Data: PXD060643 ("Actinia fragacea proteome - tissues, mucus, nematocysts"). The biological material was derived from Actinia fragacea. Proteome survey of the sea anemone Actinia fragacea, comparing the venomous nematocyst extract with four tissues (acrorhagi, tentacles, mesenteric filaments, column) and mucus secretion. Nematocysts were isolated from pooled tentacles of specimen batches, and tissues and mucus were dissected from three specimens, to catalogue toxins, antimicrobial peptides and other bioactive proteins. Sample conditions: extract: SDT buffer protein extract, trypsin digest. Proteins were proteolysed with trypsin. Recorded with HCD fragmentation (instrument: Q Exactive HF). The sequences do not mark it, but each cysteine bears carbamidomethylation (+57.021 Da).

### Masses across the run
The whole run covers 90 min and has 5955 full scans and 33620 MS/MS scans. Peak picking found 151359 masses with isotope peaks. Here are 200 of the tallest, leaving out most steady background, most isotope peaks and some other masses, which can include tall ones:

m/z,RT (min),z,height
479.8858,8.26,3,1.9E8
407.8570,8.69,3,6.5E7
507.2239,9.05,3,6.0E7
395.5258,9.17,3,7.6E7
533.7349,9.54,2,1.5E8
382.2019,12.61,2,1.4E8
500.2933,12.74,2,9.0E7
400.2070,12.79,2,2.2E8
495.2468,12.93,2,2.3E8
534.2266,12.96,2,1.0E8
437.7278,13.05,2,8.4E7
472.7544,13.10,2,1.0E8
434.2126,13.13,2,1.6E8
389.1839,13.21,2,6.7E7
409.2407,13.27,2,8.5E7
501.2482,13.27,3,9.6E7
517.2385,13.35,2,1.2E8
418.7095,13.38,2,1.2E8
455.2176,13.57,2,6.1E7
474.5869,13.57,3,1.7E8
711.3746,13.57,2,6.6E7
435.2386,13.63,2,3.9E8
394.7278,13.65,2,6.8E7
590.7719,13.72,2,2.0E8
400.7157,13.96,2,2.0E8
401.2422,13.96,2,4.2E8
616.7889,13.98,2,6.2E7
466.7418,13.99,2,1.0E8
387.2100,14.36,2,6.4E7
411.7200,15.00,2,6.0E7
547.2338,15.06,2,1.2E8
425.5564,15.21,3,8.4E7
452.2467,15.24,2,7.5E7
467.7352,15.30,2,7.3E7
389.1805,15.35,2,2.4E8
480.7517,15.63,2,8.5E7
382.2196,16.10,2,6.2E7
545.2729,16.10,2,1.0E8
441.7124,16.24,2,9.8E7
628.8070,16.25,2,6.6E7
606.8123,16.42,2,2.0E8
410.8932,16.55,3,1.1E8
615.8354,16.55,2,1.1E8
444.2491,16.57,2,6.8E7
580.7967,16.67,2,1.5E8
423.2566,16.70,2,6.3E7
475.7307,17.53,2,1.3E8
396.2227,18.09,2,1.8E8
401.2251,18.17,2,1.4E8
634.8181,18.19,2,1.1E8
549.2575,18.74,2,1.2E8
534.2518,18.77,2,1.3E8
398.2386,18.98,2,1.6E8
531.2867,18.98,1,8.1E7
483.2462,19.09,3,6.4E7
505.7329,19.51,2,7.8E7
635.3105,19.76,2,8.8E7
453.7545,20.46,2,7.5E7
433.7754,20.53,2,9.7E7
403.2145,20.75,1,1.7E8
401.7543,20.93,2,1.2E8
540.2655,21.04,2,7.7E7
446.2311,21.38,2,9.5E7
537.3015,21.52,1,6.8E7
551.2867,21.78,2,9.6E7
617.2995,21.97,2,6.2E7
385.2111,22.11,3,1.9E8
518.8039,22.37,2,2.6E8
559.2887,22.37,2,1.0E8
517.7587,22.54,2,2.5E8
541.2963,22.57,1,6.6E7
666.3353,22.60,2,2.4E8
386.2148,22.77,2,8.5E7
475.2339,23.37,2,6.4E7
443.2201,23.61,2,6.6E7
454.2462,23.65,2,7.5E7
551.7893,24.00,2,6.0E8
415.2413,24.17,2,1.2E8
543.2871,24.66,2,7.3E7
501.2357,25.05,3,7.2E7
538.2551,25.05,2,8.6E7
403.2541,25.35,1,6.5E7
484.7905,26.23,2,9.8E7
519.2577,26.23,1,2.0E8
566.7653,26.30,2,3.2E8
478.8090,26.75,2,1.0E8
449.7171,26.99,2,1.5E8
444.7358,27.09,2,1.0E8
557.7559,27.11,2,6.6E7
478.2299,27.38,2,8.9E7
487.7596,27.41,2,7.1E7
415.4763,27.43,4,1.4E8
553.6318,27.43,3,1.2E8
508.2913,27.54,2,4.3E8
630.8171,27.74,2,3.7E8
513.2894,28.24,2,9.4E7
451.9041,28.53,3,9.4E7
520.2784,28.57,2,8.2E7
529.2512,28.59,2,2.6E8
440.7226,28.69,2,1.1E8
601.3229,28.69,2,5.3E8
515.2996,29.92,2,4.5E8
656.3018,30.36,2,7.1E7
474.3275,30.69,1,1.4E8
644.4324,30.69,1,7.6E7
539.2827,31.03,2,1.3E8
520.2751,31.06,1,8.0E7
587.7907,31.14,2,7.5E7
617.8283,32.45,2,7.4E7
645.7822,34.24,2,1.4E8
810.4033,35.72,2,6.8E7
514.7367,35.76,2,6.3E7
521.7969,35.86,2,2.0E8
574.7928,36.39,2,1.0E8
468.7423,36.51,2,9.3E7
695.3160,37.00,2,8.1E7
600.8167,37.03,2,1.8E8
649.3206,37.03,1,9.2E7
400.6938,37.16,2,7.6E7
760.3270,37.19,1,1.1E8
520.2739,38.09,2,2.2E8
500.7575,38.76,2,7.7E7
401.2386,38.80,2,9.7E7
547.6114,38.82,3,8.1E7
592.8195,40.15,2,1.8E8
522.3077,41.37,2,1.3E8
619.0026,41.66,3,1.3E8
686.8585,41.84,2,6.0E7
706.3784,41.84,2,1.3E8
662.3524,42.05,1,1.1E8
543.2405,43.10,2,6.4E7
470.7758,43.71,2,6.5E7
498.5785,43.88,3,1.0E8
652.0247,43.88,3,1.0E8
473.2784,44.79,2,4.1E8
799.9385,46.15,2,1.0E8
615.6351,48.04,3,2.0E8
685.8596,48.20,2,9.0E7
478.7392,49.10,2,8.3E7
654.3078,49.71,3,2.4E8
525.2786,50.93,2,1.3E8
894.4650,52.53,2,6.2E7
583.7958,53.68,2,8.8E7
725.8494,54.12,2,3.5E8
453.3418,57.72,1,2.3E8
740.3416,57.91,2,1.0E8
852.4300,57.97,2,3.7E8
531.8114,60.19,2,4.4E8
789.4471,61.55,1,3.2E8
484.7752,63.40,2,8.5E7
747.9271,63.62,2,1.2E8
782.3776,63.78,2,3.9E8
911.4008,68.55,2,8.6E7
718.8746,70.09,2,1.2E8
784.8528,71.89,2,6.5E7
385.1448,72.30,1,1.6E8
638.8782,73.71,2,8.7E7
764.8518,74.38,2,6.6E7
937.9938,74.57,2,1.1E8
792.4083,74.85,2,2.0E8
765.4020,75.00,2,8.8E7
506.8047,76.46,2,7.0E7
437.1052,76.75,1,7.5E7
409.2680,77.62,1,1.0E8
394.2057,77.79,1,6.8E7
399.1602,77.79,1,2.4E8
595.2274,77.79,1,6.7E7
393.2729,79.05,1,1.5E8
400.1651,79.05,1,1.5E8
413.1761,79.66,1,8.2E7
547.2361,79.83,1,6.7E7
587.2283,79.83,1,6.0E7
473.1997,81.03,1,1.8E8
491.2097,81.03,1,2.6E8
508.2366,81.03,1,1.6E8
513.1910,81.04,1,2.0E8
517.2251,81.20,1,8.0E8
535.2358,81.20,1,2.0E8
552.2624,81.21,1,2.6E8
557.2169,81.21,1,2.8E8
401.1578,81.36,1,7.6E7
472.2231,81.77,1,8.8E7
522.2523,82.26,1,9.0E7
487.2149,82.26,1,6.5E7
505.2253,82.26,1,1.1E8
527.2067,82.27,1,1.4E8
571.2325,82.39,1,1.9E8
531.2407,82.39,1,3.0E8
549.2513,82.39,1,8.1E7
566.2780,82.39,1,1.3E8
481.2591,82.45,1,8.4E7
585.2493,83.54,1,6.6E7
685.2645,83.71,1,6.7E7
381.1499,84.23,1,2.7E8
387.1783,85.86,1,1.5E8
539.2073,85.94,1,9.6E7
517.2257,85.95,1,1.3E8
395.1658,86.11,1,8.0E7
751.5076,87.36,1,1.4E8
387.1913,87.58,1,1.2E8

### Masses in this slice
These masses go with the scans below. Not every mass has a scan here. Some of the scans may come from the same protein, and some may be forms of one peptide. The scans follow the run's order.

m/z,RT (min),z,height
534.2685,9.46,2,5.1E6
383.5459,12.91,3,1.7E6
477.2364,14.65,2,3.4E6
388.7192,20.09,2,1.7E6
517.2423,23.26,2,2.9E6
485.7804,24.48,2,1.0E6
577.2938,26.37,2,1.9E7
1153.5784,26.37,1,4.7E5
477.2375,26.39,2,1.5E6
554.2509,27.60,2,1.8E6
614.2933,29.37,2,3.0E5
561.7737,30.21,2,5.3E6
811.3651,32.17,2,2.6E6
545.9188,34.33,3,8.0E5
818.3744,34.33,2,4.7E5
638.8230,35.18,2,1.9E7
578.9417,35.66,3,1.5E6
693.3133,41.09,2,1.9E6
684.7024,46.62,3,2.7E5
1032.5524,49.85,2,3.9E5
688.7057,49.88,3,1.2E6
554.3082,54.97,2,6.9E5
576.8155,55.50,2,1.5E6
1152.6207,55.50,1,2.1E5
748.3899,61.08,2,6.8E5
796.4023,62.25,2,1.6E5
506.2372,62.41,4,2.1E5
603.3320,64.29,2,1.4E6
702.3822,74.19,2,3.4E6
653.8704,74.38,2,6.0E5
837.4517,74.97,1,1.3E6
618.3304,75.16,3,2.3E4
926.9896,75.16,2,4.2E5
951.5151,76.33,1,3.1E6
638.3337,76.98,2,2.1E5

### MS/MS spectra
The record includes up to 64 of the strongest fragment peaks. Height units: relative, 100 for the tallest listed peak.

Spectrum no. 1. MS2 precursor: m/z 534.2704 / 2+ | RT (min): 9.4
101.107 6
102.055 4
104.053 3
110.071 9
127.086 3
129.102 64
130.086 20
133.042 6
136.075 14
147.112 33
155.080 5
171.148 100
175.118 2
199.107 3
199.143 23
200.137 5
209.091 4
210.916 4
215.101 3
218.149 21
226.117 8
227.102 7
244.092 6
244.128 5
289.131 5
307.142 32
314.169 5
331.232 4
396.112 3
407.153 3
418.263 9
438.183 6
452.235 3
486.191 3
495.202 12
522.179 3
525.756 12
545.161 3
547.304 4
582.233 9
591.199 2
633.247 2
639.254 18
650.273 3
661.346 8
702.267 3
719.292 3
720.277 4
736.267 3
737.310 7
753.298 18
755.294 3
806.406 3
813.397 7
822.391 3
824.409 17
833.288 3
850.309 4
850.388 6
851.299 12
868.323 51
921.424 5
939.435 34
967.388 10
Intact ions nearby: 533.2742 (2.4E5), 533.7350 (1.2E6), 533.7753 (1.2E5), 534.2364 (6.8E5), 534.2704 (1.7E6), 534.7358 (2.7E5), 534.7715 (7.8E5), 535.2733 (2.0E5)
Annotated peaks:
* 147.112 = y1 +K
* 218.149 = y2 +A
* 331.232 = y3 +L
* 418.263 = y4 +S
* 547.304 = y5 +E
* 661.346 = y6 +N
* 824.409 = y7 +Y
* 939.435 = y8 +D
* 244.128 = b2 +KD
* 650.273 = b5 +YNE
* 737.310 = b6 +S
* 850.388 = b7 +L
* 921.424 = b8 +A
* 129.102 = y1-H2O
* 130.086 = y1-NH3
* 200.137 = y2-H2O
* 806.406 = y7-H2O
* 226.117 = b2-H2O
* 227.102 = b2-NH3
* 633.247 = b5-NH3
* 719.292 = b6-H2O
* 720.277 = b6-NH3
* 101.107 = a1
* 822.391 = a7
* 525.756 = parent-NH3++
* 407.153 = int(YNE)
* 522.179 = int(DYNE)
* 102.055 = immonium E
* 136.075 = immonium Y
Possible identities:
- KDYNESLAK [0.99]

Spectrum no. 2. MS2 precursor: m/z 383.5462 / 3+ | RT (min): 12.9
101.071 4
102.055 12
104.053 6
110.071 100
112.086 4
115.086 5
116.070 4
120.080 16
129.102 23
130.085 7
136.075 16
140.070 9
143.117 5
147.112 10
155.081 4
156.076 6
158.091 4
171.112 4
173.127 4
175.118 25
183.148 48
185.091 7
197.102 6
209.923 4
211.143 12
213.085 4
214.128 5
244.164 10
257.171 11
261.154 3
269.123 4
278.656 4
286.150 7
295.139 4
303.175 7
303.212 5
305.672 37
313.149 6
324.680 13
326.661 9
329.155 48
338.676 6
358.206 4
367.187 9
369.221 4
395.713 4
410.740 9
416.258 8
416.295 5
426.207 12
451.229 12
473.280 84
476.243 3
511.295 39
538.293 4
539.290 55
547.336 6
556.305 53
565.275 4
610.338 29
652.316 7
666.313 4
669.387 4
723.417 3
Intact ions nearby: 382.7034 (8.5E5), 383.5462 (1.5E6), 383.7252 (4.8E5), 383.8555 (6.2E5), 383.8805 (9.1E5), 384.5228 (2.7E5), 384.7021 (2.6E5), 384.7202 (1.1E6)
Annotated peaks:
* 175.118 = y1 +R
* 303.175 = y2 +Q
* 416.258 = y3 +I
* 473.280 = y4 +G
* 610.338 = y5 +H
* 305.672 = y5++
* 723.417 = y6 +L
* 410.740 = y7++ +P
* 214.128 = b2 +GR
* 329.155 = b3 +D
* 426.207 = b4 +P
* 539.290 = b5 +L
* 338.676 = b6++ +H
* 367.187 = b7++ +G
* 158.091 = y1-NH3
* 286.150 = y2-NH3
* 197.102 = b2-NH3
* 156.076 = b3-H2O++
* 511.295 = a5
* 143.117 = int(GI-CO)
* 171.112 = int(GI)
* 183.148 = int(PL-CO)
* 185.091 = int(DP-CO)
* 211.143 = int(PL)
* 213.085 = int(DP)
* 101.071 = immonium Q
* 110.071 = immonium H
* 112.086 = immonium R-NH3
Possible identities:
- GRDPLHGIQR [0.99]

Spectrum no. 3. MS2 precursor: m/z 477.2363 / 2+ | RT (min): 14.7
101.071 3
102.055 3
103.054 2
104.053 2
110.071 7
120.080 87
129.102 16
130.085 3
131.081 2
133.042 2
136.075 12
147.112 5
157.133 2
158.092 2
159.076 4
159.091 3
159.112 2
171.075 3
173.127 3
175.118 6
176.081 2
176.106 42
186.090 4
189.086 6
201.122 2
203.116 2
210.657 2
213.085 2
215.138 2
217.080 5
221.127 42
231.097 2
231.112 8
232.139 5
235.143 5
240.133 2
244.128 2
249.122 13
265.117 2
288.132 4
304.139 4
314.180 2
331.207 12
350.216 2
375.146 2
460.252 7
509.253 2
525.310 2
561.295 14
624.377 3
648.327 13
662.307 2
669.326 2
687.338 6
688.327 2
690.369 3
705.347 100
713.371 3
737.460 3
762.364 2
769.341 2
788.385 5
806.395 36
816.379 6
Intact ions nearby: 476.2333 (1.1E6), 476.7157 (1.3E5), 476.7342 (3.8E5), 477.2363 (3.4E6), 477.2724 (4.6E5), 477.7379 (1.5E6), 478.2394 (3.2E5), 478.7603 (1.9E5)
Annotated peaks:
* 175.118 = y1 +R
* 232.139 = y2 +G
* 331.207 = y3 +V
* 460.252 = y4 +E
* 561.295 = y5 +T
* 648.327 = y6 +S
* 705.347 = y7 +G
* 806.395 = y8 +T
* 249.122 = b2 +FT
* 158.092 = y1-NH3
* 314.180 = y3-NH3
* 687.338 = y7-H2O
* 688.327 = y7-NH3
* 788.385 = y8-H2O
* 231.112 = b2-H2O
* 288.132 = b3-H2O
* 221.127 = a2
* 131.081 = int(TG-CO)
* 159.076 = int(TG)
* 171.075 = int(ST-H2O)
* 189.086 = int(ST)
* 213.085 = int(TE-H2O)
* 231.097 = int(TE)
* 375.146 = int(GSTE)
* 102.055 = immonium E
* 120.080 = immonium F
Possible identities:
- FTGSTEVGR [0.99]

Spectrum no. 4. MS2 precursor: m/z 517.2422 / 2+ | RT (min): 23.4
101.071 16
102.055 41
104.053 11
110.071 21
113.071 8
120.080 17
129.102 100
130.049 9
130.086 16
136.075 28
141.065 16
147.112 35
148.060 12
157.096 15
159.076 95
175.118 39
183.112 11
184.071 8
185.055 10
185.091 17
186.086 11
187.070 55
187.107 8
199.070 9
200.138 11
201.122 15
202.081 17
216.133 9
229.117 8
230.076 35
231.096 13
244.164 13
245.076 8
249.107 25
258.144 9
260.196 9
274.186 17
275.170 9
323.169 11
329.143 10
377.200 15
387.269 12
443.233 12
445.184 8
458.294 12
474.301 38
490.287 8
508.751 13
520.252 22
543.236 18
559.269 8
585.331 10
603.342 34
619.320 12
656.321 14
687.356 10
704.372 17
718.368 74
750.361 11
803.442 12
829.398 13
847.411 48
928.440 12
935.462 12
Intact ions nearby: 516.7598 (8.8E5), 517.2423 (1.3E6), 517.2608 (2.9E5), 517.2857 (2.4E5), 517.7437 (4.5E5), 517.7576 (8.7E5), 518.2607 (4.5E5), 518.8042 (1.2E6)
Annotated peaks:
* 175.118 = y1 +R
* 274.186 = y2 +V
* 387.269 = y3 +L
* 474.301 = y4 +S
* 603.342 = y5 +E
* 718.368 = y6 +D
* 847.411 = y7 +E
* 187.070 = b2 +DA
* 585.331 = y5-H2O
* 829.398 = y7-H2O
* 159.076 = a2
* 102.055 = immonium E
Possible identities:
- DAEDESLVR [0.99]

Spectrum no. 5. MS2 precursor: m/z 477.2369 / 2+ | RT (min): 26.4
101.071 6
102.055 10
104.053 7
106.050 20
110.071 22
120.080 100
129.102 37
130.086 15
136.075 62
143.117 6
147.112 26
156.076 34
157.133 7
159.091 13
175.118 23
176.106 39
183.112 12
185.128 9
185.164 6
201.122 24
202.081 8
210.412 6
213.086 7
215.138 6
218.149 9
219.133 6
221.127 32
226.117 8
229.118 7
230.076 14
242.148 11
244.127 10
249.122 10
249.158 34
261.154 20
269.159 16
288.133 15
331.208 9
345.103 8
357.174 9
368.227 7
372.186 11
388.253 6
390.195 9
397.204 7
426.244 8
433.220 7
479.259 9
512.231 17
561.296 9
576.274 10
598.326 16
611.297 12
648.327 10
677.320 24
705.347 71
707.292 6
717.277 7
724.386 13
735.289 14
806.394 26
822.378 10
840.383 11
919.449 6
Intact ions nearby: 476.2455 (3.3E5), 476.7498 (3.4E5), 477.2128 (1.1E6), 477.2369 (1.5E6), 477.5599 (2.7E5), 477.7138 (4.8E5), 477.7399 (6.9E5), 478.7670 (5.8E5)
Same precursor as scan 3, but 12 min later. Recurring here: that scan's b2, y1, y3, y5, y6, y7 and y8.
Annotated peaks:
* 175.118 = y1 +R
* 331.208 = y3 +VG
* 561.296 = y5 +TE
* 648.327 = y6 +S
* 705.347 = y7 +G
* 806.394 = y8 +T
* 249.122 = b2 +FT
* 288.133 = b3-H2O
* 221.127 = a2
* 102.055 = immonium E
* 120.080 = immonium F
Possible identities:
- FTGSTEVGR [0.99]

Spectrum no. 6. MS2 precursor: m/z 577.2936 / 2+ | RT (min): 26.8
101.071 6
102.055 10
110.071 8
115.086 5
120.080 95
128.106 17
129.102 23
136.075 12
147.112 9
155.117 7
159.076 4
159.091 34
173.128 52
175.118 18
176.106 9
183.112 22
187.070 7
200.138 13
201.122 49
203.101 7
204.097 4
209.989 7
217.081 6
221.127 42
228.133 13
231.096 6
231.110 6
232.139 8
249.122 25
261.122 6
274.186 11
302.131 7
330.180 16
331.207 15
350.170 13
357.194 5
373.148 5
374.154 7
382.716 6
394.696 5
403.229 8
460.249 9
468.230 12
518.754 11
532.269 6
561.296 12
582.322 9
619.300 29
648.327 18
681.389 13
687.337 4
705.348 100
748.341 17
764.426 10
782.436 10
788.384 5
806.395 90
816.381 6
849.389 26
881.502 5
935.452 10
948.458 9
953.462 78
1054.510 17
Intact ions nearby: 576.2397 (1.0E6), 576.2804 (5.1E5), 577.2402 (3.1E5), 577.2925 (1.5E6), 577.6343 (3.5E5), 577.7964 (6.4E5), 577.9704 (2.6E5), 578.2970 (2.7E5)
Against scan 5, the neutral mass is about 200.11 Da heavier. The two peak together, so the shorter may have broken off the longer in the ion source. Recurring here: that scan's y1, y3, y5, y6, y7 and y8.
Annotated peaks:
* 175.118 = y1 +R
* 232.139 = y2 +G
* 331.207 = y3 +V
* 460.249 = y4 +E
* 561.296 = y5 +T
* 648.327 = y6 +S
* 705.348 = y7 +G
* 806.395 = y8 +T
* 953.462 = y9 +F
* 1054.510 = y10 +T
* 201.122 = b2 +VT
* 687.337 = y7-H2O
* 788.384 = y8-H2O
* 394.696 = y8-H2O++
* 935.452 = y9-H2O
* 468.230 = y9-H2O++
* 518.754 = y10-H2O++
* 183.112 = b2-H2O
* 330.180 = b3-H2O
* 173.128 = a2
* 159.076 = int(TG)
* 203.101 = int(TE-CO)
* 221.127 = int(TF-CO)
* 231.096 = int(TE)
* 231.110 = int(TF-H2O)
* 249.122 = int(TF)
* 350.170 = int(TFT)
* 102.055 = immonium E
* 120.080 = immonium F
Possible identities:
- VTFTGSTEVGR [0.99]

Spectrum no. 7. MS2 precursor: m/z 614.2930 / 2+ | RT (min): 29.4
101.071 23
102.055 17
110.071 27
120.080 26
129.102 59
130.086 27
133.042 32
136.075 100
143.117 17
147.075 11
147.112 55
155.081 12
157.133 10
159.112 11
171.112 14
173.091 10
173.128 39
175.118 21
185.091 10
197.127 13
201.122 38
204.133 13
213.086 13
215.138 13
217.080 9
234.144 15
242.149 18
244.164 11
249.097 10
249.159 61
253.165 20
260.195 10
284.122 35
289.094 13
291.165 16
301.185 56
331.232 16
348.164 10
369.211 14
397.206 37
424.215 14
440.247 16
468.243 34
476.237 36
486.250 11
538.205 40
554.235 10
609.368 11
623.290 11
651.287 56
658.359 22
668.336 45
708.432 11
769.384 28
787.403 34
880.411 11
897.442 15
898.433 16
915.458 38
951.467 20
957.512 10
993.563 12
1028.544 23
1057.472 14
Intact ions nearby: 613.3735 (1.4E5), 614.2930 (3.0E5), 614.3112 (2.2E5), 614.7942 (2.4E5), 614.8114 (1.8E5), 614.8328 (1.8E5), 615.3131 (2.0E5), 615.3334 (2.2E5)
Annotated peaks:
* 147.112 = y1 +K
* 424.215 = y4 +GGY
* 668.336 = y6 +PF
* 769.384 = y7 +T
* 897.442 = y8 +Q
* 1057.472 = y9 +C
* 171.112 = b2 +VA
* 129.102 = y1-H2O
* 130.086 = y1-NH3
* 880.411 = y8-NH3
* 143.117 = a2
* 101.071 = immonium Q
* 120.080 = immonium F
* 133.042 = immonium C(cam)
* 136.075 = immonium Y
Possible identities:
- VACQTPFGGYK [0.99]

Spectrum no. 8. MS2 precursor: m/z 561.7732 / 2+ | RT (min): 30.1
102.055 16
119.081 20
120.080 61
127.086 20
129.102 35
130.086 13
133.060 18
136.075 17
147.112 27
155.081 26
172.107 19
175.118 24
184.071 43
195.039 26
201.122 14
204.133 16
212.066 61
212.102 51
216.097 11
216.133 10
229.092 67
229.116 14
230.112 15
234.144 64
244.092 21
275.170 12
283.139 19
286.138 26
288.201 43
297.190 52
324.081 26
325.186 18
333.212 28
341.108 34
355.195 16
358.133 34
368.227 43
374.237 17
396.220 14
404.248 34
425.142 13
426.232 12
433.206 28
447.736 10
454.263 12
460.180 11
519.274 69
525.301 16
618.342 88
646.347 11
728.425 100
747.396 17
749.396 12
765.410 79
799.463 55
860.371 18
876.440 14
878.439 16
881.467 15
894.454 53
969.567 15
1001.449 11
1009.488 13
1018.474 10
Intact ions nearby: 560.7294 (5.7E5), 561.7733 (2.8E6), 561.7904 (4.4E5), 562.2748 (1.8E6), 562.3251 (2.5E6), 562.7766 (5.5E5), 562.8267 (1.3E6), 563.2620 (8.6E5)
Annotated peaks:
* 147.112 = y1 +K
* 234.144 = y2 +S
* 333.212 = y3 +V
* 404.248 = y4 +A
* 519.274 = y5 +D
* 618.342 = y6 +V
* 765.410 = y7 +F
* 894.454 = y8 +E
* 229.092 = b2 +NN
* 358.133 = b3 +E
* 129.102 = y1-H2O
* 130.086 = y1-NH3
* 216.133 = y2-H2O
* 747.396 = y7-H2O
* 876.440 = y8-H2O
* 212.066 = b2-NH3
* 341.108 = b3-NH3
* 216.097 = int(NE-CO)
* 244.092 = int(NE)
* 286.138 = int(VDA)
* 433.206 = int(FVDA)
* 102.055 = immonium E
* 120.080 = immonium F
Possible identities:
- NNEFVDAVSK [0.99]

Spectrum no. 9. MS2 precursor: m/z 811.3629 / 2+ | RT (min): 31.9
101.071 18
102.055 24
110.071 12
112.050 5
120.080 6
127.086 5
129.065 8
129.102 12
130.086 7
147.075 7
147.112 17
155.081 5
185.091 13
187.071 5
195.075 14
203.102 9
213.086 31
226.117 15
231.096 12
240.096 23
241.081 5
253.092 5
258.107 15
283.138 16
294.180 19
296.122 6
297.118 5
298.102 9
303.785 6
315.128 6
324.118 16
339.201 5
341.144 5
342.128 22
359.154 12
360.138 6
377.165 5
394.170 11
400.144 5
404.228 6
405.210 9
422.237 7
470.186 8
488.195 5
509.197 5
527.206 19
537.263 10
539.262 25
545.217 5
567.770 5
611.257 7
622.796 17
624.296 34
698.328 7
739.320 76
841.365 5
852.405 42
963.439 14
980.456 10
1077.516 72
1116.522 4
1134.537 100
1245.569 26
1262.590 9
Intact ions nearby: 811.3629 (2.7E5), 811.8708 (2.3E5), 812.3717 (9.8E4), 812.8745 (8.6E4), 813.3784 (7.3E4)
Annotated peaks:
* 147.112 = y1 +K
* 294.180 = y2 +F
* 422.237 = y3 +Q
* 537.263 = y4 +D
* 624.296 = y5 +S
* 739.320 = y6 +D
* 852.405 = y7 +I
* 980.456 = y8 +Q
* 1077.516 = y9 +P
* 539.262 = y9++
* 1134.537 = y10 +G
* 567.770 = y10++
* 1262.590 = y11 +Q
* 231.096 = b2 +ET
* 360.138 = b3 +E
* 488.195 = b4 +Q
* 545.217 = b5 +G
* 129.102 = y1-H2O
* 130.086 = y1-NH3
* 404.228 = y3-H2O
* 405.210 = y3-NH3
* 963.439 = y8-NH3
* 1116.522 = y10-H2O
* 1245.569 = y11-NH3
* 622.796 = y11-H2O++
* 213.086 = b2-H2O
* 342.128 = b3-H2O
* 470.186 = b4-H2O
* 527.206 = b5-H2O
* 102.055 = a1
* 203.102 = a2
* 127.086 = int(GP-CO)
* 155.081 = int(GP)
* 226.117 = int(PQ)
* 240.096 = int(EQ-H2O)
* 258.107 = int(EQ)
* 283.138 = int(QGP)
* 297.118 = int(EQG-H2O)
* 315.128 = int(EQG)
* 339.201 = int(PQI)
* 341.144 = int(TEQ-H2O)
* 359.154 = int(TEQ)
* 101.071 = immonium Q
* 120.080 = immonium F
Possible identities:
- ETEQGPQIDSDQFK [0.90]

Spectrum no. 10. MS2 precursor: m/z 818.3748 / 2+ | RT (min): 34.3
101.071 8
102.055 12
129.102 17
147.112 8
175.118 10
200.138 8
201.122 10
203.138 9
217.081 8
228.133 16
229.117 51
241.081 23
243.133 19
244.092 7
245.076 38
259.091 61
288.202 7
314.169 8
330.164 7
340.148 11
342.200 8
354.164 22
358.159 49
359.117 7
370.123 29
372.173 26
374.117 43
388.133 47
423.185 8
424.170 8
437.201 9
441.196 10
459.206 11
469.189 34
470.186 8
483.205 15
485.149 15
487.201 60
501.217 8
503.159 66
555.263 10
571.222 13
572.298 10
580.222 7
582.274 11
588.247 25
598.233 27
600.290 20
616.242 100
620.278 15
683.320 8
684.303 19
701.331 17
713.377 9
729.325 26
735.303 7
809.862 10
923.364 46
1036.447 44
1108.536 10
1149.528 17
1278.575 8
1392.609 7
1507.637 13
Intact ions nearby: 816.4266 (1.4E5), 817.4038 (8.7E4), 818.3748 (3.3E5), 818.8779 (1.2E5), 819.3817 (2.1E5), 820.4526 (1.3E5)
Annotated peaks:
* 175.118 = y1 +R
* 620.278 = y5
* 735.303 = y6 +D
* 923.364 = y8 +GM
* 1036.447 = y9 +I
* 1149.528 = y10 +I
* 1278.575 = y11 +E
* 1392.609 = y12 +N
* 1507.637 = y13 +D
* 600.290 = b5
* 713.377 = b6 +I
* 470.186 = b4-NH3
* 572.298 = a5
* 809.862 = parent-NH3++
* 102.055 = immonium E
Possible identities:
- KDNEIIGMDVCGER [0.99]

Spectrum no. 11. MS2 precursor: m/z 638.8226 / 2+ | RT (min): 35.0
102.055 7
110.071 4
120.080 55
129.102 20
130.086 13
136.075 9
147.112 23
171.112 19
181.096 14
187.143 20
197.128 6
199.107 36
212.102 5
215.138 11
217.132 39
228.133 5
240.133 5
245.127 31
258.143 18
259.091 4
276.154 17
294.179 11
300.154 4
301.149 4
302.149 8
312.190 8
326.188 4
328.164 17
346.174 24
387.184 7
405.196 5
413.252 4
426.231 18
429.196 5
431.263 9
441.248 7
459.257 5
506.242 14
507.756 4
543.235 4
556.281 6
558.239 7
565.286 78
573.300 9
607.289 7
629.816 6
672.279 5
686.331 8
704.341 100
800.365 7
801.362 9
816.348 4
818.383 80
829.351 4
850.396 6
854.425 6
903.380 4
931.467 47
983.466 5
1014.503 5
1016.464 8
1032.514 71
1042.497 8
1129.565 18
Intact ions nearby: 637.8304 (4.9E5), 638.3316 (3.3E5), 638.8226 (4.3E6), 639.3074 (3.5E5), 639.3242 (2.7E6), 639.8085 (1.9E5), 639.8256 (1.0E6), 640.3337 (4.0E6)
Annotated peaks:
* 147.112 = y1 +K
* 276.154 = y2 +E
* 405.196 = y3 +E
* 506.242 = y4 +T
* 607.289 = y5 +T
* 704.341 = y6 +P
* 818.383 = y7 +N
* 931.467 = y8 +I
* 1032.514 = y9 +T
* 1129.565 = y10 +P
* 565.286 = y10++
* 245.127 = b2 +FP
* 346.174 = b3 +T
* 459.257 = b4 +I
* 573.300 = b5 +N
* 129.102 = y1-H2O
* 130.086 = y1-NH3
* 258.143 = y2-H2O
* 387.184 = y3-H2O
* 686.331 = y6-H2O
* 801.362 = y7-NH3
* 1014.503 = y9-H2O
* 507.756 = y9-H2O++
* 328.164 = b3-H2O
* 441.248 = b4-H2O
* 217.132 = a2
* 431.263 = a4
* 629.816 = parent-H2O++
* 171.112 = int(PT-CO)
* 181.096 = int(PT-H2O)
* 187.143 = int(TI-CO)
* 197.128 = int(TI-H2O)
* 199.107 = int(PT)
* 212.102 = int(NP)
* 215.138 = int(TI)
* 228.133 = int(IN)
* 259.091 = int(EE)
* 294.179 = int(PTI-H2O)
* 300.154 = int(PTT)
* 312.190 = int(PTI)
* 426.231 = int(PTIN)
* 429.196 = int(PTTE)
* 558.239 = int(PTTEE)
* 102.055 = immonium E
* 120.080 = immonium F
Possible identities:
- FPTINPTTEEK [0.99]

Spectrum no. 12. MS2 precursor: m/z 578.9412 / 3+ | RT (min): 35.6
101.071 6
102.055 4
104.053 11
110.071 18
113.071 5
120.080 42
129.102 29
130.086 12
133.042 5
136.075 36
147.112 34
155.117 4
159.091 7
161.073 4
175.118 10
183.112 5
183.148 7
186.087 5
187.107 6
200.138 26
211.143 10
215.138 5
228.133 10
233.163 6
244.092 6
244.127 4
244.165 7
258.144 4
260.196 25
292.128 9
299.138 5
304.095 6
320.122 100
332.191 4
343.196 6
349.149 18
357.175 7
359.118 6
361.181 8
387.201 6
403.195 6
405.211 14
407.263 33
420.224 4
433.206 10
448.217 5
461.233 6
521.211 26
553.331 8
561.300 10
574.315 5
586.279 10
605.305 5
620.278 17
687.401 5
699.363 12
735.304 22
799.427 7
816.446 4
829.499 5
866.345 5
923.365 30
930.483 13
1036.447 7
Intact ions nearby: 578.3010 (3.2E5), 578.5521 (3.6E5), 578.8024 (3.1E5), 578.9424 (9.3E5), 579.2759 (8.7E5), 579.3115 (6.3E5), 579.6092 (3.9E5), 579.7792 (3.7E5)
Relative to scan 10, the neutral mass is about 99.07 Da heavier. Shared peaks include that scan's y1, y5, y6, y8 and y9. Moved by the same mass: that scan's b5 to 699.363 (b6 here).
Annotated peaks:
* 175.118 = y1 +R
* 361.181 = y3 +GE
* 521.211 = y4 +C
* 620.278 = y5 +V
* 735.304 = y6 +D
* 866.345 = y7 +M
* 923.365 = y8 +G
* 1036.447 = y9 +I
* 343.196 = b3 +VKD
* 586.279 = b5 +NE
* 699.363 = b6 +I
* 211.143 = b2-NH3
* 304.095 = int(GMD)
* 357.175 = int(NEI)
* 359.118 = int(DNE)
* 102.055 = immonium E
* 104.053 = immonium M
* 133.042 = immonium C(cam)
Possible identities:
- VKDNEIIGMDVCGER [0.99]

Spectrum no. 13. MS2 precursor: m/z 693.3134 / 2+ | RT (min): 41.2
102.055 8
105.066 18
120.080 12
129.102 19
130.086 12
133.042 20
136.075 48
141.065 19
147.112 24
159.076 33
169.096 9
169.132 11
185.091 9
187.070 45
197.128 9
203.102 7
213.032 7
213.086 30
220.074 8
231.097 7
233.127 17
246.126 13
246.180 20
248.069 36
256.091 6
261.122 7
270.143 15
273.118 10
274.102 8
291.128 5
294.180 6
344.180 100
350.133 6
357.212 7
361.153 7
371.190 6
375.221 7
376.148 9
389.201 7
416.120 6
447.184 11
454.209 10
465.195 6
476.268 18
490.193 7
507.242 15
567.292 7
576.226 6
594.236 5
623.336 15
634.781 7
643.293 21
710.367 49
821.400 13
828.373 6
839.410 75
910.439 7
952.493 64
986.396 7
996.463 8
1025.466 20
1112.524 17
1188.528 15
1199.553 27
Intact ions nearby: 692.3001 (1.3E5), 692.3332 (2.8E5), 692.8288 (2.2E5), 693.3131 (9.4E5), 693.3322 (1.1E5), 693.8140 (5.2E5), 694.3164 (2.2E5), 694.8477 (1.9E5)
Annotated peaks:
* 147.112 = y1 +K
* 246.180 = y2 +V
* 375.221 = y3 +E
* 476.268 = y4 +T
* 623.336 = y5 +F
* 710.367 = y6 +S
* 839.410 = y7 +E
* 952.493 = y8 +L
* 1112.524 = y9 +C
* 1199.553 = y10 +S
* 187.070 = b2 +GE
* 274.102 = b3 +S
* 129.102 = y1-H2O
* 130.086 = y1-NH3
* 357.212 = y3-H2O
* 821.400 = y7-H2O
* 256.091 = b3-H2O
* 416.120 = b4-H2O
* 159.076 = a2
* 203.102 = int(TE-CO)
* 213.086 = int(TE-H2O)
* 220.074 = int(SC-CO)
* 231.097 = int(TE)
* 248.069 = int(SC)
* 361.153 = int(SCL)
* 465.195 = int(ESFT)
* 490.193 = int(ESCL)
* 102.055 = immonium E
* 120.080 = immonium F
* 133.042 = immonium C(cam)
Possible identities:
- GESCLESFTEVK [0.99]

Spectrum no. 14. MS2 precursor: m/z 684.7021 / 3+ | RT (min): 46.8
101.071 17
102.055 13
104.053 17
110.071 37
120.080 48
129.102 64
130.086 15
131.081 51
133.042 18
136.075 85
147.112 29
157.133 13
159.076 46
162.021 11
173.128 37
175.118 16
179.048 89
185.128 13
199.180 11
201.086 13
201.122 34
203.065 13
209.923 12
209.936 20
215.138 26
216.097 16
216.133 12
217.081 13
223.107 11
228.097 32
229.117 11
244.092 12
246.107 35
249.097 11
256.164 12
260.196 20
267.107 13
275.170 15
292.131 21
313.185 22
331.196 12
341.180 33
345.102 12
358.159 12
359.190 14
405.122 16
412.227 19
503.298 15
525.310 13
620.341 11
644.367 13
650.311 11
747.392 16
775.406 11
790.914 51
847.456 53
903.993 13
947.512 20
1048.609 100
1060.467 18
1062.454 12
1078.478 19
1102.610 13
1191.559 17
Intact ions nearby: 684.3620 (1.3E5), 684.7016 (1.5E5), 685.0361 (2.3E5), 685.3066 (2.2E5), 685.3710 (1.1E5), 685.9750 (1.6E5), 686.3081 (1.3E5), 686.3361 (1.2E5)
Annotated peaks:
* 147.112 = y1 +K
* 275.170 = y3 +GA
* 412.227 = y4 +H
* 525.310 = y5 +L
* 1048.609 = y10
* 747.392 = y14++
* 790.914 = y15++ +S
* 847.456 = y16++ +I
* 903.993 = y17++ +I
* 947.512 = y18++ +S
* 159.076 = b2 +SA
* 246.107 = b3 +S
* 359.190 = b4 +I
* 129.102 = y1-H2O
* 130.086 = y1-NH3
* 201.122 = y2-NH3
* 228.097 = b3-H2O
* 341.180 = b4-H2O
* 131.081 = a2
* 331.196 = a4
* 201.086 = int(AE)
* 203.065 = int(SD)
* 216.133 = int(SK)
* 313.185 = int(SKP)
* 405.122 = int(SDDS)
* 102.055 = immonium E
* 110.071 = immonium H
Possible identities:
- SASIISDDSKPAELLLHGAK [0.99]

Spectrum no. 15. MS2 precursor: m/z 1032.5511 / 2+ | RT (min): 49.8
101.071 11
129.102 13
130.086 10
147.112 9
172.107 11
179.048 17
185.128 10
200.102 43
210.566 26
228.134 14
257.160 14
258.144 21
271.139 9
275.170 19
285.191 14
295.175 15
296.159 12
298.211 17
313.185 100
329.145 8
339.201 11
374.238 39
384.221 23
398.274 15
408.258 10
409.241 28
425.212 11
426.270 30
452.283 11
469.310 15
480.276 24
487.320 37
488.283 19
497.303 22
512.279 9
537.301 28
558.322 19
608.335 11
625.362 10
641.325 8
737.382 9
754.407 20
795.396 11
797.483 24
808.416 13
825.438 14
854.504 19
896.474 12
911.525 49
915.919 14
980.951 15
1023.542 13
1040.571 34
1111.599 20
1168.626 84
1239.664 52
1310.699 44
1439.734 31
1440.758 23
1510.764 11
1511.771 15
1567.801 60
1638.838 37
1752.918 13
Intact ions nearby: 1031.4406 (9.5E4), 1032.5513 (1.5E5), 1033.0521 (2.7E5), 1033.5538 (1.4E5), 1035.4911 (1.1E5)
Annotated peaks:
* 147.112 = y1 +K
* 275.170 = y2 +Q
* 374.238 = y3 +V
* 487.320 = y4 +I
* 797.483 = y7 +PNV
* 854.504 = y8 +G
* 911.525 = y9 +G
* 1040.571 = y10 +E
* 1111.599 = y11 +A
* 1168.626 = y12 +G
* 1239.664 = y13 +A
* 1310.699 = y14 +A
* 1439.734 = y15 +E
* 1510.764 = y16 +A
* 1567.801 = y17 +G
* 1638.838 = y18 +A
* 200.102 = b2 +QA
* 313.185 = b3 +L
* 426.270 = b4 +L
* 497.303 = b5 +A
* 625.362 = b7 +GA
* 754.407 = b8 +E
* 825.438 = b9 +A
* 896.474 = b10 +A
* 129.102 = y1-H2O
* 130.086 = y1-NH3
* 257.160 = y2-H2O
* 258.144 = y2-NH3
* 469.310 = y4-H2O
* 295.175 = b3-H2O
* 296.159 = b3-NH3
* 408.258 = b4-H2O
* 409.241 = b4-NH3
* 480.276 = b5-NH3
* 537.301 = b6-NH3
* 608.335 = b7-NH3
* 737.382 = b8-NH3
* 808.416 = b9-NH3
* 101.071 = a1
* 172.107 = a2
* 285.191 = a3
* 398.274 = a4
* 1023.542 = parent-H2O++
* 185.128 = int(AL)
* 228.134 = int(VQ)
* 271.139 = int(AAGA)
* 298.211 = int(ALL)
* 329.145 = int(AGAE)
* 1511.771 = y16 isotope
Possible identities:
- QALLAGAEAAGAEGGPNVIVQK [0.99]

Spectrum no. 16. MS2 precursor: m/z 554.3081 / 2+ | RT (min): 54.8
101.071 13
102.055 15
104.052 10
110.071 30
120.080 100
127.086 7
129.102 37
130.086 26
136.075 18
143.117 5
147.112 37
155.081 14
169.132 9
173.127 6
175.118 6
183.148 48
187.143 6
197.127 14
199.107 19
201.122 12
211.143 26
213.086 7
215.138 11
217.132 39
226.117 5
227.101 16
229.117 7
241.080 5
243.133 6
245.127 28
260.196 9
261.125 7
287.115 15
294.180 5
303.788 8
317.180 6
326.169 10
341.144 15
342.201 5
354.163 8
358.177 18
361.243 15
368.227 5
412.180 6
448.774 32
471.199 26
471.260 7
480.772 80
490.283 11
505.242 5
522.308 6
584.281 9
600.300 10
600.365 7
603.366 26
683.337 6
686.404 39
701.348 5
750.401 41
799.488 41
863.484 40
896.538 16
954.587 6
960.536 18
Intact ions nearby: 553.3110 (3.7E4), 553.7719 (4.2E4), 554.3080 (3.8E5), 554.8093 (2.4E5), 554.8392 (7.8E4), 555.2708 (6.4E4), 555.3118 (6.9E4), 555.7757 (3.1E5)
Annotated peaks:
* 147.112 = y1 +K
* 260.196 = y2 +L
* 361.243 = y3 +T
* 490.283 = y4 +E
* 603.366 = y5 +L
* 750.401 = y6 +M[Oxidation]
* 863.484 = y7 +L
* 960.536 = y8 +P
* 480.772 = y8++
* 245.127 = b2 +FP
* 505.242 = b4 +LM[Oxidation]
* 129.102 = y1-H2O
* 130.086 = y1-NH3
* 686.404 = y6-CH4SO
* 799.488 = y7-CH4SO
* 896.538 = y8-CH4SO
* 448.774 = y8-CH4SO++
* 217.132 = a2
* 522.308 = parent-CH4SO++
* 183.148 = int(PL-CO)
* 187.143 = int(TL-CO)
* 197.127 = int(TL-H2O)
* 211.143 = int(PL)
* 215.138 = int(TL)
* 243.133 = int(LE)
* 261.125 = int(LM[Oxidation])
* 358.177 = int(PLM[Oxidation])
* 471.260 = int(PLM[Oxidation]L)
* 600.300 = int(PLM[Oxidation]LE)
* 701.348 = int(PLM[Oxidation]LET)
* 102.055 = immonium E
* 104.052 = immonium M
* 120.080 = immonium F
Possible identities:
- FPLM[Oxidation]LETLK [0.99]

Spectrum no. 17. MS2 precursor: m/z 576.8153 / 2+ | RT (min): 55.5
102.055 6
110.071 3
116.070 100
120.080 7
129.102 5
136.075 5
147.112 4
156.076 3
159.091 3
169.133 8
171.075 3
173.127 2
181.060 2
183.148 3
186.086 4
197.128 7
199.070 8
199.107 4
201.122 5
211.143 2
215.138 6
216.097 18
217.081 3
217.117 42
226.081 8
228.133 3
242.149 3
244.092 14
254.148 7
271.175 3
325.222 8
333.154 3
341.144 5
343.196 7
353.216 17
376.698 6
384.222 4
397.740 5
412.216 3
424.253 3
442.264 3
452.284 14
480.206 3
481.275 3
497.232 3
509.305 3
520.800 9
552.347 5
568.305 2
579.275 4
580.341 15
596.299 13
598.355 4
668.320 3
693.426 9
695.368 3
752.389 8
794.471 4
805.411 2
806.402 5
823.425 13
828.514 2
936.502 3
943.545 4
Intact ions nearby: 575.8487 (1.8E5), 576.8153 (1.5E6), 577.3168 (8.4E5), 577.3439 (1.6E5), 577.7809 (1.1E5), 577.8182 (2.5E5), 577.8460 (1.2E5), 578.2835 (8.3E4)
Annotated peaks:
* 116.070 = y1 +P
* 217.117 = y2 +T
* 244.092 = b2 +NE
* 341.144 = b3 +P
* 497.232 = b5 +VG
* 596.299 = b6 +V
* 695.368 = b7 +V
* 752.389 = b8 +G
* 823.425 = b9 +A
* 936.502 = b10 +I
* 199.107 = y2-H2O
* 794.471 = y9-H2O
* 226.081 = b2-H2O
* 480.206 = b5-NH3
* 579.275 = b6-NH3
* 805.411 = b9-H2O
* 806.402 = b9-NH3
* 216.097 = a2
* 568.305 = parent-NH3++
* 169.133 = int(PV-CO)
* 197.128 = int(PV)
* 215.138 = int(IT)
* 228.133 = int(VGA)
* 242.149 = int(GAI)
* 254.148 = int(PVG)
* 343.196 = int(GAIT)
* 353.216 = int(PVGV)
* 452.284 = int(PVGVV)
* 509.305 = int(PVGVVG)
* 102.055 = immonium E
Possible identities:
- NEPVGVVGAITP [0.99]

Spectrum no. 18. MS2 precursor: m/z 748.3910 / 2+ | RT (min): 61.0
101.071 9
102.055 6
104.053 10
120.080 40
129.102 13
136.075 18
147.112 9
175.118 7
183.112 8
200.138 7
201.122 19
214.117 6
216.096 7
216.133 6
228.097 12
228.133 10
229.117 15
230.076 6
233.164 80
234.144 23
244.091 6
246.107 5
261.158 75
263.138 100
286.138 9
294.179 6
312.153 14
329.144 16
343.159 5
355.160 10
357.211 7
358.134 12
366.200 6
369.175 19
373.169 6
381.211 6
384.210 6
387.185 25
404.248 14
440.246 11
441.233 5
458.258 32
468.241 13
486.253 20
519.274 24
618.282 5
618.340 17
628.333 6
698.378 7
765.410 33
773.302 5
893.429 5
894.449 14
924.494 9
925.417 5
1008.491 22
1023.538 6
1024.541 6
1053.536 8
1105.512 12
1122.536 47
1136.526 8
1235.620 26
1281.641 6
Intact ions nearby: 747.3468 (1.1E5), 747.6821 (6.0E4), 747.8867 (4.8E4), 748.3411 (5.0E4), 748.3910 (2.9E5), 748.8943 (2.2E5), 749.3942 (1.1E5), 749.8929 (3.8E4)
Compared with scan 8, the neutral mass is about 373.24 Da heavier. The peaks in common include scan 8's y1, y2, y4, y5, y6, y7 and y8.
Annotated peaks:
* 147.112 = y1 +K
* 234.144 = y2 +S
* 404.248 = y4 +AV
* 519.274 = y5 +D
* 618.340 = y6 +V
* 765.410 = y7 +F
* 894.449 = y8 +E
* 1008.491 = y9 +N
* 1122.536 = y10 +N
* 1235.620 = y11 +I
* 261.158 = b2 +LF
* 129.102 = y1-H2O
* 216.133 = y2-H2O
* 1105.512 = y10-NH3
* 233.164 = a2
* 200.138 = int(IN-CO)
* 216.096 = int(NE-CO)
* 228.133 = int(IN)
* 244.091 = int(NE)
* 286.138 = int(VDA)
* 358.134 = int(NNE)
* 373.169 = int(DAVS)
* 102.055 = immonium E
* 120.080 = immonium F
Possible identities:
- LFINNEFVDAVSK [0.99]

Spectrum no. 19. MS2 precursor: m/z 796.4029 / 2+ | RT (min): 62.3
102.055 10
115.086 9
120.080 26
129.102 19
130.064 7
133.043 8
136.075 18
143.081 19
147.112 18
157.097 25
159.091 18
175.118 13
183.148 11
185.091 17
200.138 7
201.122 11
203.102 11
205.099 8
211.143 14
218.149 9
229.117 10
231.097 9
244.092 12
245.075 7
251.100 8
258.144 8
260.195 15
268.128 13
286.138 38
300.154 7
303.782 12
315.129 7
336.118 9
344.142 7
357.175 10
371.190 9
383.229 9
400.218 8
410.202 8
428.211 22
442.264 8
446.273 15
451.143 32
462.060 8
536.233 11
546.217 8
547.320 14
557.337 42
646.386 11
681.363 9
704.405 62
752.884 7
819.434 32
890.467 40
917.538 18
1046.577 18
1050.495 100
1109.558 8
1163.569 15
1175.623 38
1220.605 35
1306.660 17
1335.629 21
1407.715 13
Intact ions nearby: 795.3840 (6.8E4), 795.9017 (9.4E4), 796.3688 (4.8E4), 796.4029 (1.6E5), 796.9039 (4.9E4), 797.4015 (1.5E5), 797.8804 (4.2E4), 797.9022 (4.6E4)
Annotated peaks:
* 147.112 = y1 +K
* 260.195 = y2 +L
* 446.273 = y3 +W
* 547.320 = y4 +T
* 646.386 = y5 +V
* 917.538 = y8 +GTI
* 1046.577 = y9 +E
* 1175.623 = y10 +E
* 1306.660 = y11 +M
* 1407.715 = y12 +T
* 752.884 = y13++ +P
* 185.091 = b2 +SP
* 286.138 = b3 +T
* 546.217 = b5 +ME
* 129.102 = y1-H2O
* 268.128 = b3-H2O
* 157.097 = a2
* 258.144 = a3
* 102.055 = immonium E
* 159.091 = immonium W
Possible identities:
- SPTMEEGTIVTWLK [0.99]

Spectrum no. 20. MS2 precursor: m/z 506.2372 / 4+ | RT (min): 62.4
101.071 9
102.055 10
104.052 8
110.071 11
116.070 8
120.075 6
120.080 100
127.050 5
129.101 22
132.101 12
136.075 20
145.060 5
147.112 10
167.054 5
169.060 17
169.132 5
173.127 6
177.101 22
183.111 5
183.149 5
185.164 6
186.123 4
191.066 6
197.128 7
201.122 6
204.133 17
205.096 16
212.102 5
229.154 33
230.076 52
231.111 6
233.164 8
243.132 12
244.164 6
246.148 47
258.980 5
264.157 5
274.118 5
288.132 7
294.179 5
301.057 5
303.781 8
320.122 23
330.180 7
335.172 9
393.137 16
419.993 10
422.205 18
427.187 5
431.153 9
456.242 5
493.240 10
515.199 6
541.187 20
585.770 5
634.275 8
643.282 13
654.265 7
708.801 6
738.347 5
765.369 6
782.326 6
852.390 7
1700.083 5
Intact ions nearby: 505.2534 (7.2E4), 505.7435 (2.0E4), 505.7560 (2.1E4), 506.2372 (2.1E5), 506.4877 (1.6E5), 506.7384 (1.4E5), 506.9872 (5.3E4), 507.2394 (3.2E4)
Annotated peaks: no ion series assigned
Possible identities: no peptide assigned

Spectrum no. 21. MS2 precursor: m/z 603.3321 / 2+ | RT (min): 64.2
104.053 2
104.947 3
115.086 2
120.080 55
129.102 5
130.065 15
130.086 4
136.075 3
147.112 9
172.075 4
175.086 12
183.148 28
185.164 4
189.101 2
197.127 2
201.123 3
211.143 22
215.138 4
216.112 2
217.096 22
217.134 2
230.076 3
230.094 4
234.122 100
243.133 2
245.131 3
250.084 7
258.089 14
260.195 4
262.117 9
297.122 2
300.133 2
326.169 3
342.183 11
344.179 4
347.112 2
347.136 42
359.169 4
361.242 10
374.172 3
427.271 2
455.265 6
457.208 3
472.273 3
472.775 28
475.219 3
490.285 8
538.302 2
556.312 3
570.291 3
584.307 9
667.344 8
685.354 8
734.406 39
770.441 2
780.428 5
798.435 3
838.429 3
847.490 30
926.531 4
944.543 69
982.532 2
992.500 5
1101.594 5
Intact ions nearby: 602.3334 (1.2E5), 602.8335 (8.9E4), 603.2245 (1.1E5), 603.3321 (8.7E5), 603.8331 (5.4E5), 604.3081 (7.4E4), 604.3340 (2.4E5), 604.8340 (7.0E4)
Relative to scan 16, the neutral mass is about 98.05 Da heavier. Recurring here: scan 16's y1, y2, y3 and y4.
Annotated peaks:
* 147.112 = y1 +K
* 260.195 = y2 +L
* 361.242 = y3 +T
* 490.285 = y4 +E
* 734.406 = y6 +ML
* 847.490 = y7 +L
* 944.543 = y8 +P
* 472.775 = y8++
* 262.117 = b2 +NF
* 359.169 = b3 +P
* 129.102 = y1-H2O
* 130.086 = y1-NH3
* 472.273 = y4-H2O
* 926.531 = y8-H2O
* 234.122 = a2
* 183.148 = int(PL-CO)
* 197.127 = int(TL-H2O)
* 211.143 = int(PL)
* 215.138 = int(TL)
* 217.134 = int(LM-CO)
* 243.133 = int(LE)
* 245.131 = int(LM)
* 326.169 = int(LET-H2O)
* 342.183 = int(PLM)
* 344.179 = int(LET)
* 374.172 = int(MLE)
* 455.265 = int(PLML)
* 475.219 = int(MLET)
* 584.307 = int(PLMLE)
* 685.354 = int(PLMLET)
* 104.053 = immonium M
* 120.080 = immonium F
Possible identities:
- NFPLMLETLK [0.99]

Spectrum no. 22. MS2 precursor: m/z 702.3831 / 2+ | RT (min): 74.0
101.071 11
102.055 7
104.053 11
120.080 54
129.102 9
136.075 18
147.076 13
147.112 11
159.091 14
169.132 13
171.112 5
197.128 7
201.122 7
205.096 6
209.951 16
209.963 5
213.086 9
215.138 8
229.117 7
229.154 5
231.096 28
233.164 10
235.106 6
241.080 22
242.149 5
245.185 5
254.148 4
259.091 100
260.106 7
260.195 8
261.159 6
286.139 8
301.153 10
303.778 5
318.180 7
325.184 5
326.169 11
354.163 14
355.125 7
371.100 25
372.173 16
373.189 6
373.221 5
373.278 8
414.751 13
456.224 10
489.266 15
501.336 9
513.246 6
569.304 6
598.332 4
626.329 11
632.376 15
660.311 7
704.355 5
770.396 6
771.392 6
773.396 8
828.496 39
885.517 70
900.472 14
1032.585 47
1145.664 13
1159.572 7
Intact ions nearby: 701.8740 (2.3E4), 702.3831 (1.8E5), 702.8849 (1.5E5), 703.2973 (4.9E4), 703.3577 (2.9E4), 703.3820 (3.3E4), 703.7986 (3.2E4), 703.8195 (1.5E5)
Annotated peaks:
* 147.112 = y1 +K
* 260.195 = y2 +L
* 373.278 = y3 +I
* 501.336 = y4 +Q
* 632.376 = y5 +M
* 828.496 = y7 +PV
* 414.751 = y7++
* 885.517 = y8 +G
* 1032.585 = y9 +F
* 1145.664 = y10 +I
* 259.091 = b2 +EE
* 372.173 = b3 +I
* 129.102 = y1-H2O
* 241.080 = b2-H2O
* 354.163 = b3-H2O
* 102.055 = a1
* 231.096 = a2
* 169.132 = int(PV-CO)
* 197.128 = int(PV)
* 205.096 = int(FG)
* 233.164 = int(IF-CO)
* 242.149 = int(QI)
* 254.148 = int(GPV)
* 260.106 = int(MQ)
* 261.159 = int(IF)
* 318.180 = int(IFG)
* 373.189 = int(MQI)
* 456.224 = int(PVMQ)
* 569.304 = int(PVMQI)
* 101.071 = immonium Q
* 104.053 = immonium M
* 120.080 = immonium F
Possible identities:
- EEIFGPVMQILK [0.99]

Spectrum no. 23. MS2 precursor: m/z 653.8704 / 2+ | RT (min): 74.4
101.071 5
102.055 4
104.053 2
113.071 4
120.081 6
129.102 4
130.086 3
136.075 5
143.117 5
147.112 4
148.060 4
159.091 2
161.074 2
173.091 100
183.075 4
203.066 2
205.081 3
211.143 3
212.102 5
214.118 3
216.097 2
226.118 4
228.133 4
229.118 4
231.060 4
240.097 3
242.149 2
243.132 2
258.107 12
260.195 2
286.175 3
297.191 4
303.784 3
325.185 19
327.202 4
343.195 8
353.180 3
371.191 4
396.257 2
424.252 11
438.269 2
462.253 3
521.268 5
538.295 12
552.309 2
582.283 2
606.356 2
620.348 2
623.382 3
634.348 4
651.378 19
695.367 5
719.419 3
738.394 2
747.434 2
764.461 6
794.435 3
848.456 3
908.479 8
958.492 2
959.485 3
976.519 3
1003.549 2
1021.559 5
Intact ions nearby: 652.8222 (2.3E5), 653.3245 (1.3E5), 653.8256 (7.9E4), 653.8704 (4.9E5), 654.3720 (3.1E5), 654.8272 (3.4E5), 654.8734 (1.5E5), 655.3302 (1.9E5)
Annotated peaks:
* 173.091 = y2 +PG
* 286.175 = y3 +L
* 258.107 = b3 +EAG
* 371.191 = b4 +I
* 695.367 = b8
* 794.435 = b9 +V
* 908.479 = b10 +N
* 1021.559 = b11 +I
* 183.075 = b2-H2O
* 240.097 = b3-H2O
* 353.180 = b4-H2O
* 521.268 = b6-H2O
* 1003.549 = b11-H2O
* 102.055 = a1
* 343.195 = a4
* 211.143 = int(IP)
* 214.118 = int(VN)
* 226.118 = int(PAG)
* 228.133 = int(NI)
* 242.149 = int(AGI)
* 325.185 = int(PAGV)
* 327.202 = int(VNI)
* 424.252 = int(PAGVV)
* 438.269 = int(NILP)
* 538.295 = int(PAGVVN)
Possible identities:
- EAGIPAGVVNILPG [0.99]

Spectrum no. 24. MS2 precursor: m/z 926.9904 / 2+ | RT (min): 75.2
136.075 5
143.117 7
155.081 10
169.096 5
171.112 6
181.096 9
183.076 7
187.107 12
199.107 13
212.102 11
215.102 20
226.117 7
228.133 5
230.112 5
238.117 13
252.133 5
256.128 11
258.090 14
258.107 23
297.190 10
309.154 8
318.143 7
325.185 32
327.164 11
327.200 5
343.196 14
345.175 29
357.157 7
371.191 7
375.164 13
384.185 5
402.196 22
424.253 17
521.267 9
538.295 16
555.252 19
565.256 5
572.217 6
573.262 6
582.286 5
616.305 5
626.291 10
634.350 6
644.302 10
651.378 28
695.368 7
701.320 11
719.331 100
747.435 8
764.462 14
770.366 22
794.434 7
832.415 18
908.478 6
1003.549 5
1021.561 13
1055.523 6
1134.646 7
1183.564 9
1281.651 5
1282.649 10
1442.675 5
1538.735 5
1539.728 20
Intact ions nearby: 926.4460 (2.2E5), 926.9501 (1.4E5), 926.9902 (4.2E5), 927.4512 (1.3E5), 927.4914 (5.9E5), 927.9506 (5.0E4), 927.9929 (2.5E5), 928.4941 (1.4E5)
Compared with scan 23, the neutral mass is about 546.24 Da heavier. The peaks in common include scan 23's b3, b4, b8, b9, b10 and b11. Moved by the same mass: that scan's y2 to 719.331 (y8 here), y3 to 832.415 (y9 here).
Annotated peaks:
* 345.175 = y4
* 402.196 = y5 +G
* 565.256 = y6 +Y
* 719.331 = y8 +PG
* 832.415 = y9 +L
* 258.107 = b3 +EAG
* 371.191 = b4 +I
* 695.368 = b8
* 794.434 = b9 +V
* 908.478 = b10 +N
* 1021.561 = b11 +I
* 1134.646 = b12 +L
* 327.164 = y4-H2O
* 384.185 = y5-H2O
* 701.320 = y8-H2O
* 183.076 = b2-H2O
* 521.267 = b6-H2O
* 1003.549 = b11-H2O
* 230.112 = a3
* 343.196 = a4
* 226.117 = int(PAG)
* 228.133 = int(AGV)
* 238.117 = int(GPT-H2O)
* 256.128 = int(GPT)
* 318.143 = int(PGY)
* 325.185 = int(PAGV)
* 327.200 = int(VNI)
* 375.164 = int(PGYG)
* 424.253 = int(PAGVV)
* 538.295 = int(PAGVVN)
* 573.262 = int(PGYGPT)
* 136.075 = immonium Y
Possible identities:
- EAGIPAGVVNILPGYGPTAG [0.99]

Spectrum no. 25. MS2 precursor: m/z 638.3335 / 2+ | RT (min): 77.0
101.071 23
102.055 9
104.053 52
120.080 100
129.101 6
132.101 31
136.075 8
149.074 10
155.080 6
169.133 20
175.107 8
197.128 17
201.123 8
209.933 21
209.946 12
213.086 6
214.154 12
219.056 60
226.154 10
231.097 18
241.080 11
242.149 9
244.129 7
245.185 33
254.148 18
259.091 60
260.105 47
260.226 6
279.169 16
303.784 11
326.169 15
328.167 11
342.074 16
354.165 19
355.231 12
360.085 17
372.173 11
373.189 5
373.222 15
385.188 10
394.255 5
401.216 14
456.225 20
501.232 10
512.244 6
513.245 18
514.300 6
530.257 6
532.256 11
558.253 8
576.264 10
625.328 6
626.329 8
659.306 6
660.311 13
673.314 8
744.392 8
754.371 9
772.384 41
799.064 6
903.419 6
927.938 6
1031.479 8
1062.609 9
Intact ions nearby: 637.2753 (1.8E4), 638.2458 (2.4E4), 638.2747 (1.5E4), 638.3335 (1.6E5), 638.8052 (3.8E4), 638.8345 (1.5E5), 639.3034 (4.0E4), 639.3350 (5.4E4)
Against scan 22, this peptide measures about 128.10 Da lighter. Shared peaks include scan 22's b2 and b3. Moved by the same mass: scan 22's y2 to 132.101 (y1 here), y3 to 245.185 (y2 here).
Annotated peaks:
* 132.101 = y1 +L
* 245.185 = y2 +I
* 259.091 = b2 +EE
* 372.173 = b3 +I
* 576.264 = b5 +FG
* 673.314 = b6 +P
* 772.384 = b7 +V
* 903.419 = b8 +M
* 1031.479 = b9 +Q
* 355.231 = y3-H2O
* 241.080 = b2-H2O
* 354.165 = b3-H2O
* 501.232 = b4-H2O
* 558.253 = b5-H2O
* 754.371 = b7-H2O
* 102.055 = a1
* 231.097 = a2
* 744.392 = a7
* 155.080 = int(GP)
* 169.133 = int(PV-CO)
* 197.128 = int(PV)
* 214.154 = int(QI-CO)
* 242.149 = int(QI)
* 254.148 = int(GPV)
* 260.105 = int(MQ)
* 328.167 = int(PVM)
* 373.189 = int(MQI)
* 385.188 = int(GPVM)
* 401.216 = int(FGPV)
* 456.225 = int(PVMQ)
* 101.071 = immonium Q
* 104.053 = immonium M
* 120.080 = immonium F
Possible identities:
- EEIFGPVMQIL [0.99]

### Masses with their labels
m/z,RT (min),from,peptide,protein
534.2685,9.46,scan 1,KDYNESLAK,Guanylate-binding protein 2-like (A0A6P8JF70)
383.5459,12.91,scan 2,GRDPLHGIQR,Uncharacterized protein LOC116296656 (A0A6P8I6C6)
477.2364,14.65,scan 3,FTGSTEVGR,Retinal dehydrogenase 1-like (A0A6P8HH62)
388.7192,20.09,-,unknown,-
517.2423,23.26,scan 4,DAEDESLVR,Rho GDP-dissociation inhibitor 3 (A0A6P8HUR1)
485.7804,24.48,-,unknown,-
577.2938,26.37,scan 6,VTFTGSTEVGR,Retinal dehydrogenase 1-like (A0A6P8HH62)
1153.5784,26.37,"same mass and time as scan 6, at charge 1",VTFTGSTEVGR,Retinal dehydrogenase 1-like (A0A6P8HH62)
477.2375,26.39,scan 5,FTGSTEVGR,Retinal dehydrogenase 1-like (A0A6P8HH62)
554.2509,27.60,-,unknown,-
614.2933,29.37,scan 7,VACQTPFGGYK,Retinal dehydrogenase 1-like (A0A6P8HH62)
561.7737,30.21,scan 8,NNEFVDAVSK,Retinal dehydrogenase 1-like (A0A6P8HH62)
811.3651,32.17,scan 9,ETEQGPQIDSDQFK,Retinal dehydrogenase 1-like (A0A6P8HH62)
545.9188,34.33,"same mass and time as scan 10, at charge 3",KDNEIIGMDVCGER,Uncharacterized protein LOC116296656 (A0A6P8I6C6)
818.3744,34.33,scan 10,KDNEIIGMDVCGER,Uncharacterized protein LOC116296656 (A0A6P8I6C6)
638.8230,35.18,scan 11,FPTINPTTEEK,Retinal dehydrogenase 1-like (A0A6P8HH62)
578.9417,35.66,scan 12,VKDNEIIGMDVCGER,Uncharacterized protein LOC116296656 (A0A6P8I6C6)
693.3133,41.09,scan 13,GESCLESFTEVK,Retinal dehydrogenase 1-like (A0A6P8HH62)
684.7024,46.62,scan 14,SASIISDDSKPAELLLHGAK,Uncharacterized protein LOC116296656 (A0A6P8I6C6)
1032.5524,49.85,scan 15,QALLAGAEAAGAEGGPNVIVQK,Rho GDP-dissociation inhibitor 3 (A0A6P8HUR1)
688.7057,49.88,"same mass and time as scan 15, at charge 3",QALLAGAEAAGAEGGPNVIVQK,Rho GDP-dissociation inhibitor 3 (A0A6P8HUR1)
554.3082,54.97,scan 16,FPLM[Oxidation]LETLK,Retinal dehydrogenase 1-like (A0A6P8HH62)
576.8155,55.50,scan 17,NEPVGVVGAITP,Retinal dehydrogenase 1-like (A0A6P8HH62)
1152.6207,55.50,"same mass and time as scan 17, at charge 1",NEPVGVVGAITP,Retinal dehydrogenase 1-like (A0A6P8HH62)
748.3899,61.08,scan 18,LFINNEFVDAVSK,Retinal dehydrogenase 1-like (A0A6P8HH62)
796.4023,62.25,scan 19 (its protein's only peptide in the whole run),SPTMEEGTIVTWLK,Dihydrolipoamide acetyltransferase component of pyruvate dehydrogenase complex (A0A6P8HFB4) (rests on one peptide)
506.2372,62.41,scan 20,unknown,-
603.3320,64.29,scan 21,NFPLMLETLK,Retinal dehydrogenase 1-like (A0A6P8HH62)
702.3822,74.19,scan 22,EEIFGPVMQILK,Retinal dehydrogenase 1-like (A0A6P8HH62)
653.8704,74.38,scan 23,EAGIPAGVVNILPG,Retinal dehydrogenase 1-like (A0A6P8HH62)
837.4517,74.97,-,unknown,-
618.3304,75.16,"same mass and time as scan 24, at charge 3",EAGIPAGVVNILPGYGPTAG,Retinal dehydrogenase 1-like (A0A6P8HH62)
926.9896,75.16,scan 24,EAGIPAGVVNILPGYGPTAG,Retinal dehydrogenase 1-like (A0A6P8HH62)
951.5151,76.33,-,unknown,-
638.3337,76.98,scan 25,EEIFGPVMQIL,Retinal dehydrogenase 1-like (A0A6P8HH62)

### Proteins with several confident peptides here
- Scans 2, 10, 12 and 14: 4 peptides of Uncharacterized protein LOC116296656 (LOC116296656, A0A6P8I6C6, Actinia tenebrosa). These scans cover residues 62-91 and 96-110 of its 115 residues.
- Scans 3, 5, 6, 7, 8, 9, 11, 13, 16, 17, 18, 21, 22, 23, 24 and 25: 15 peptides of Retinal dehydrogenase 1-like (LOC116289168, A0A6P8HH62, Actinia tenebrosa). These scans cover residues 11-23, 26-36, 144-155, 157-166, 198-217, 229-239, 326-339, 386-397, 447-457 and 466-477 of its 488 residues.
- Scans 4 and 15: 2 peptides of Rho GDP-dissociation inhibitor 3 (LOC116295375, A0A6P8HUR1, Actinia tenebrosa). These scans cover residues 38-46 and 49-70 of its 198 residues.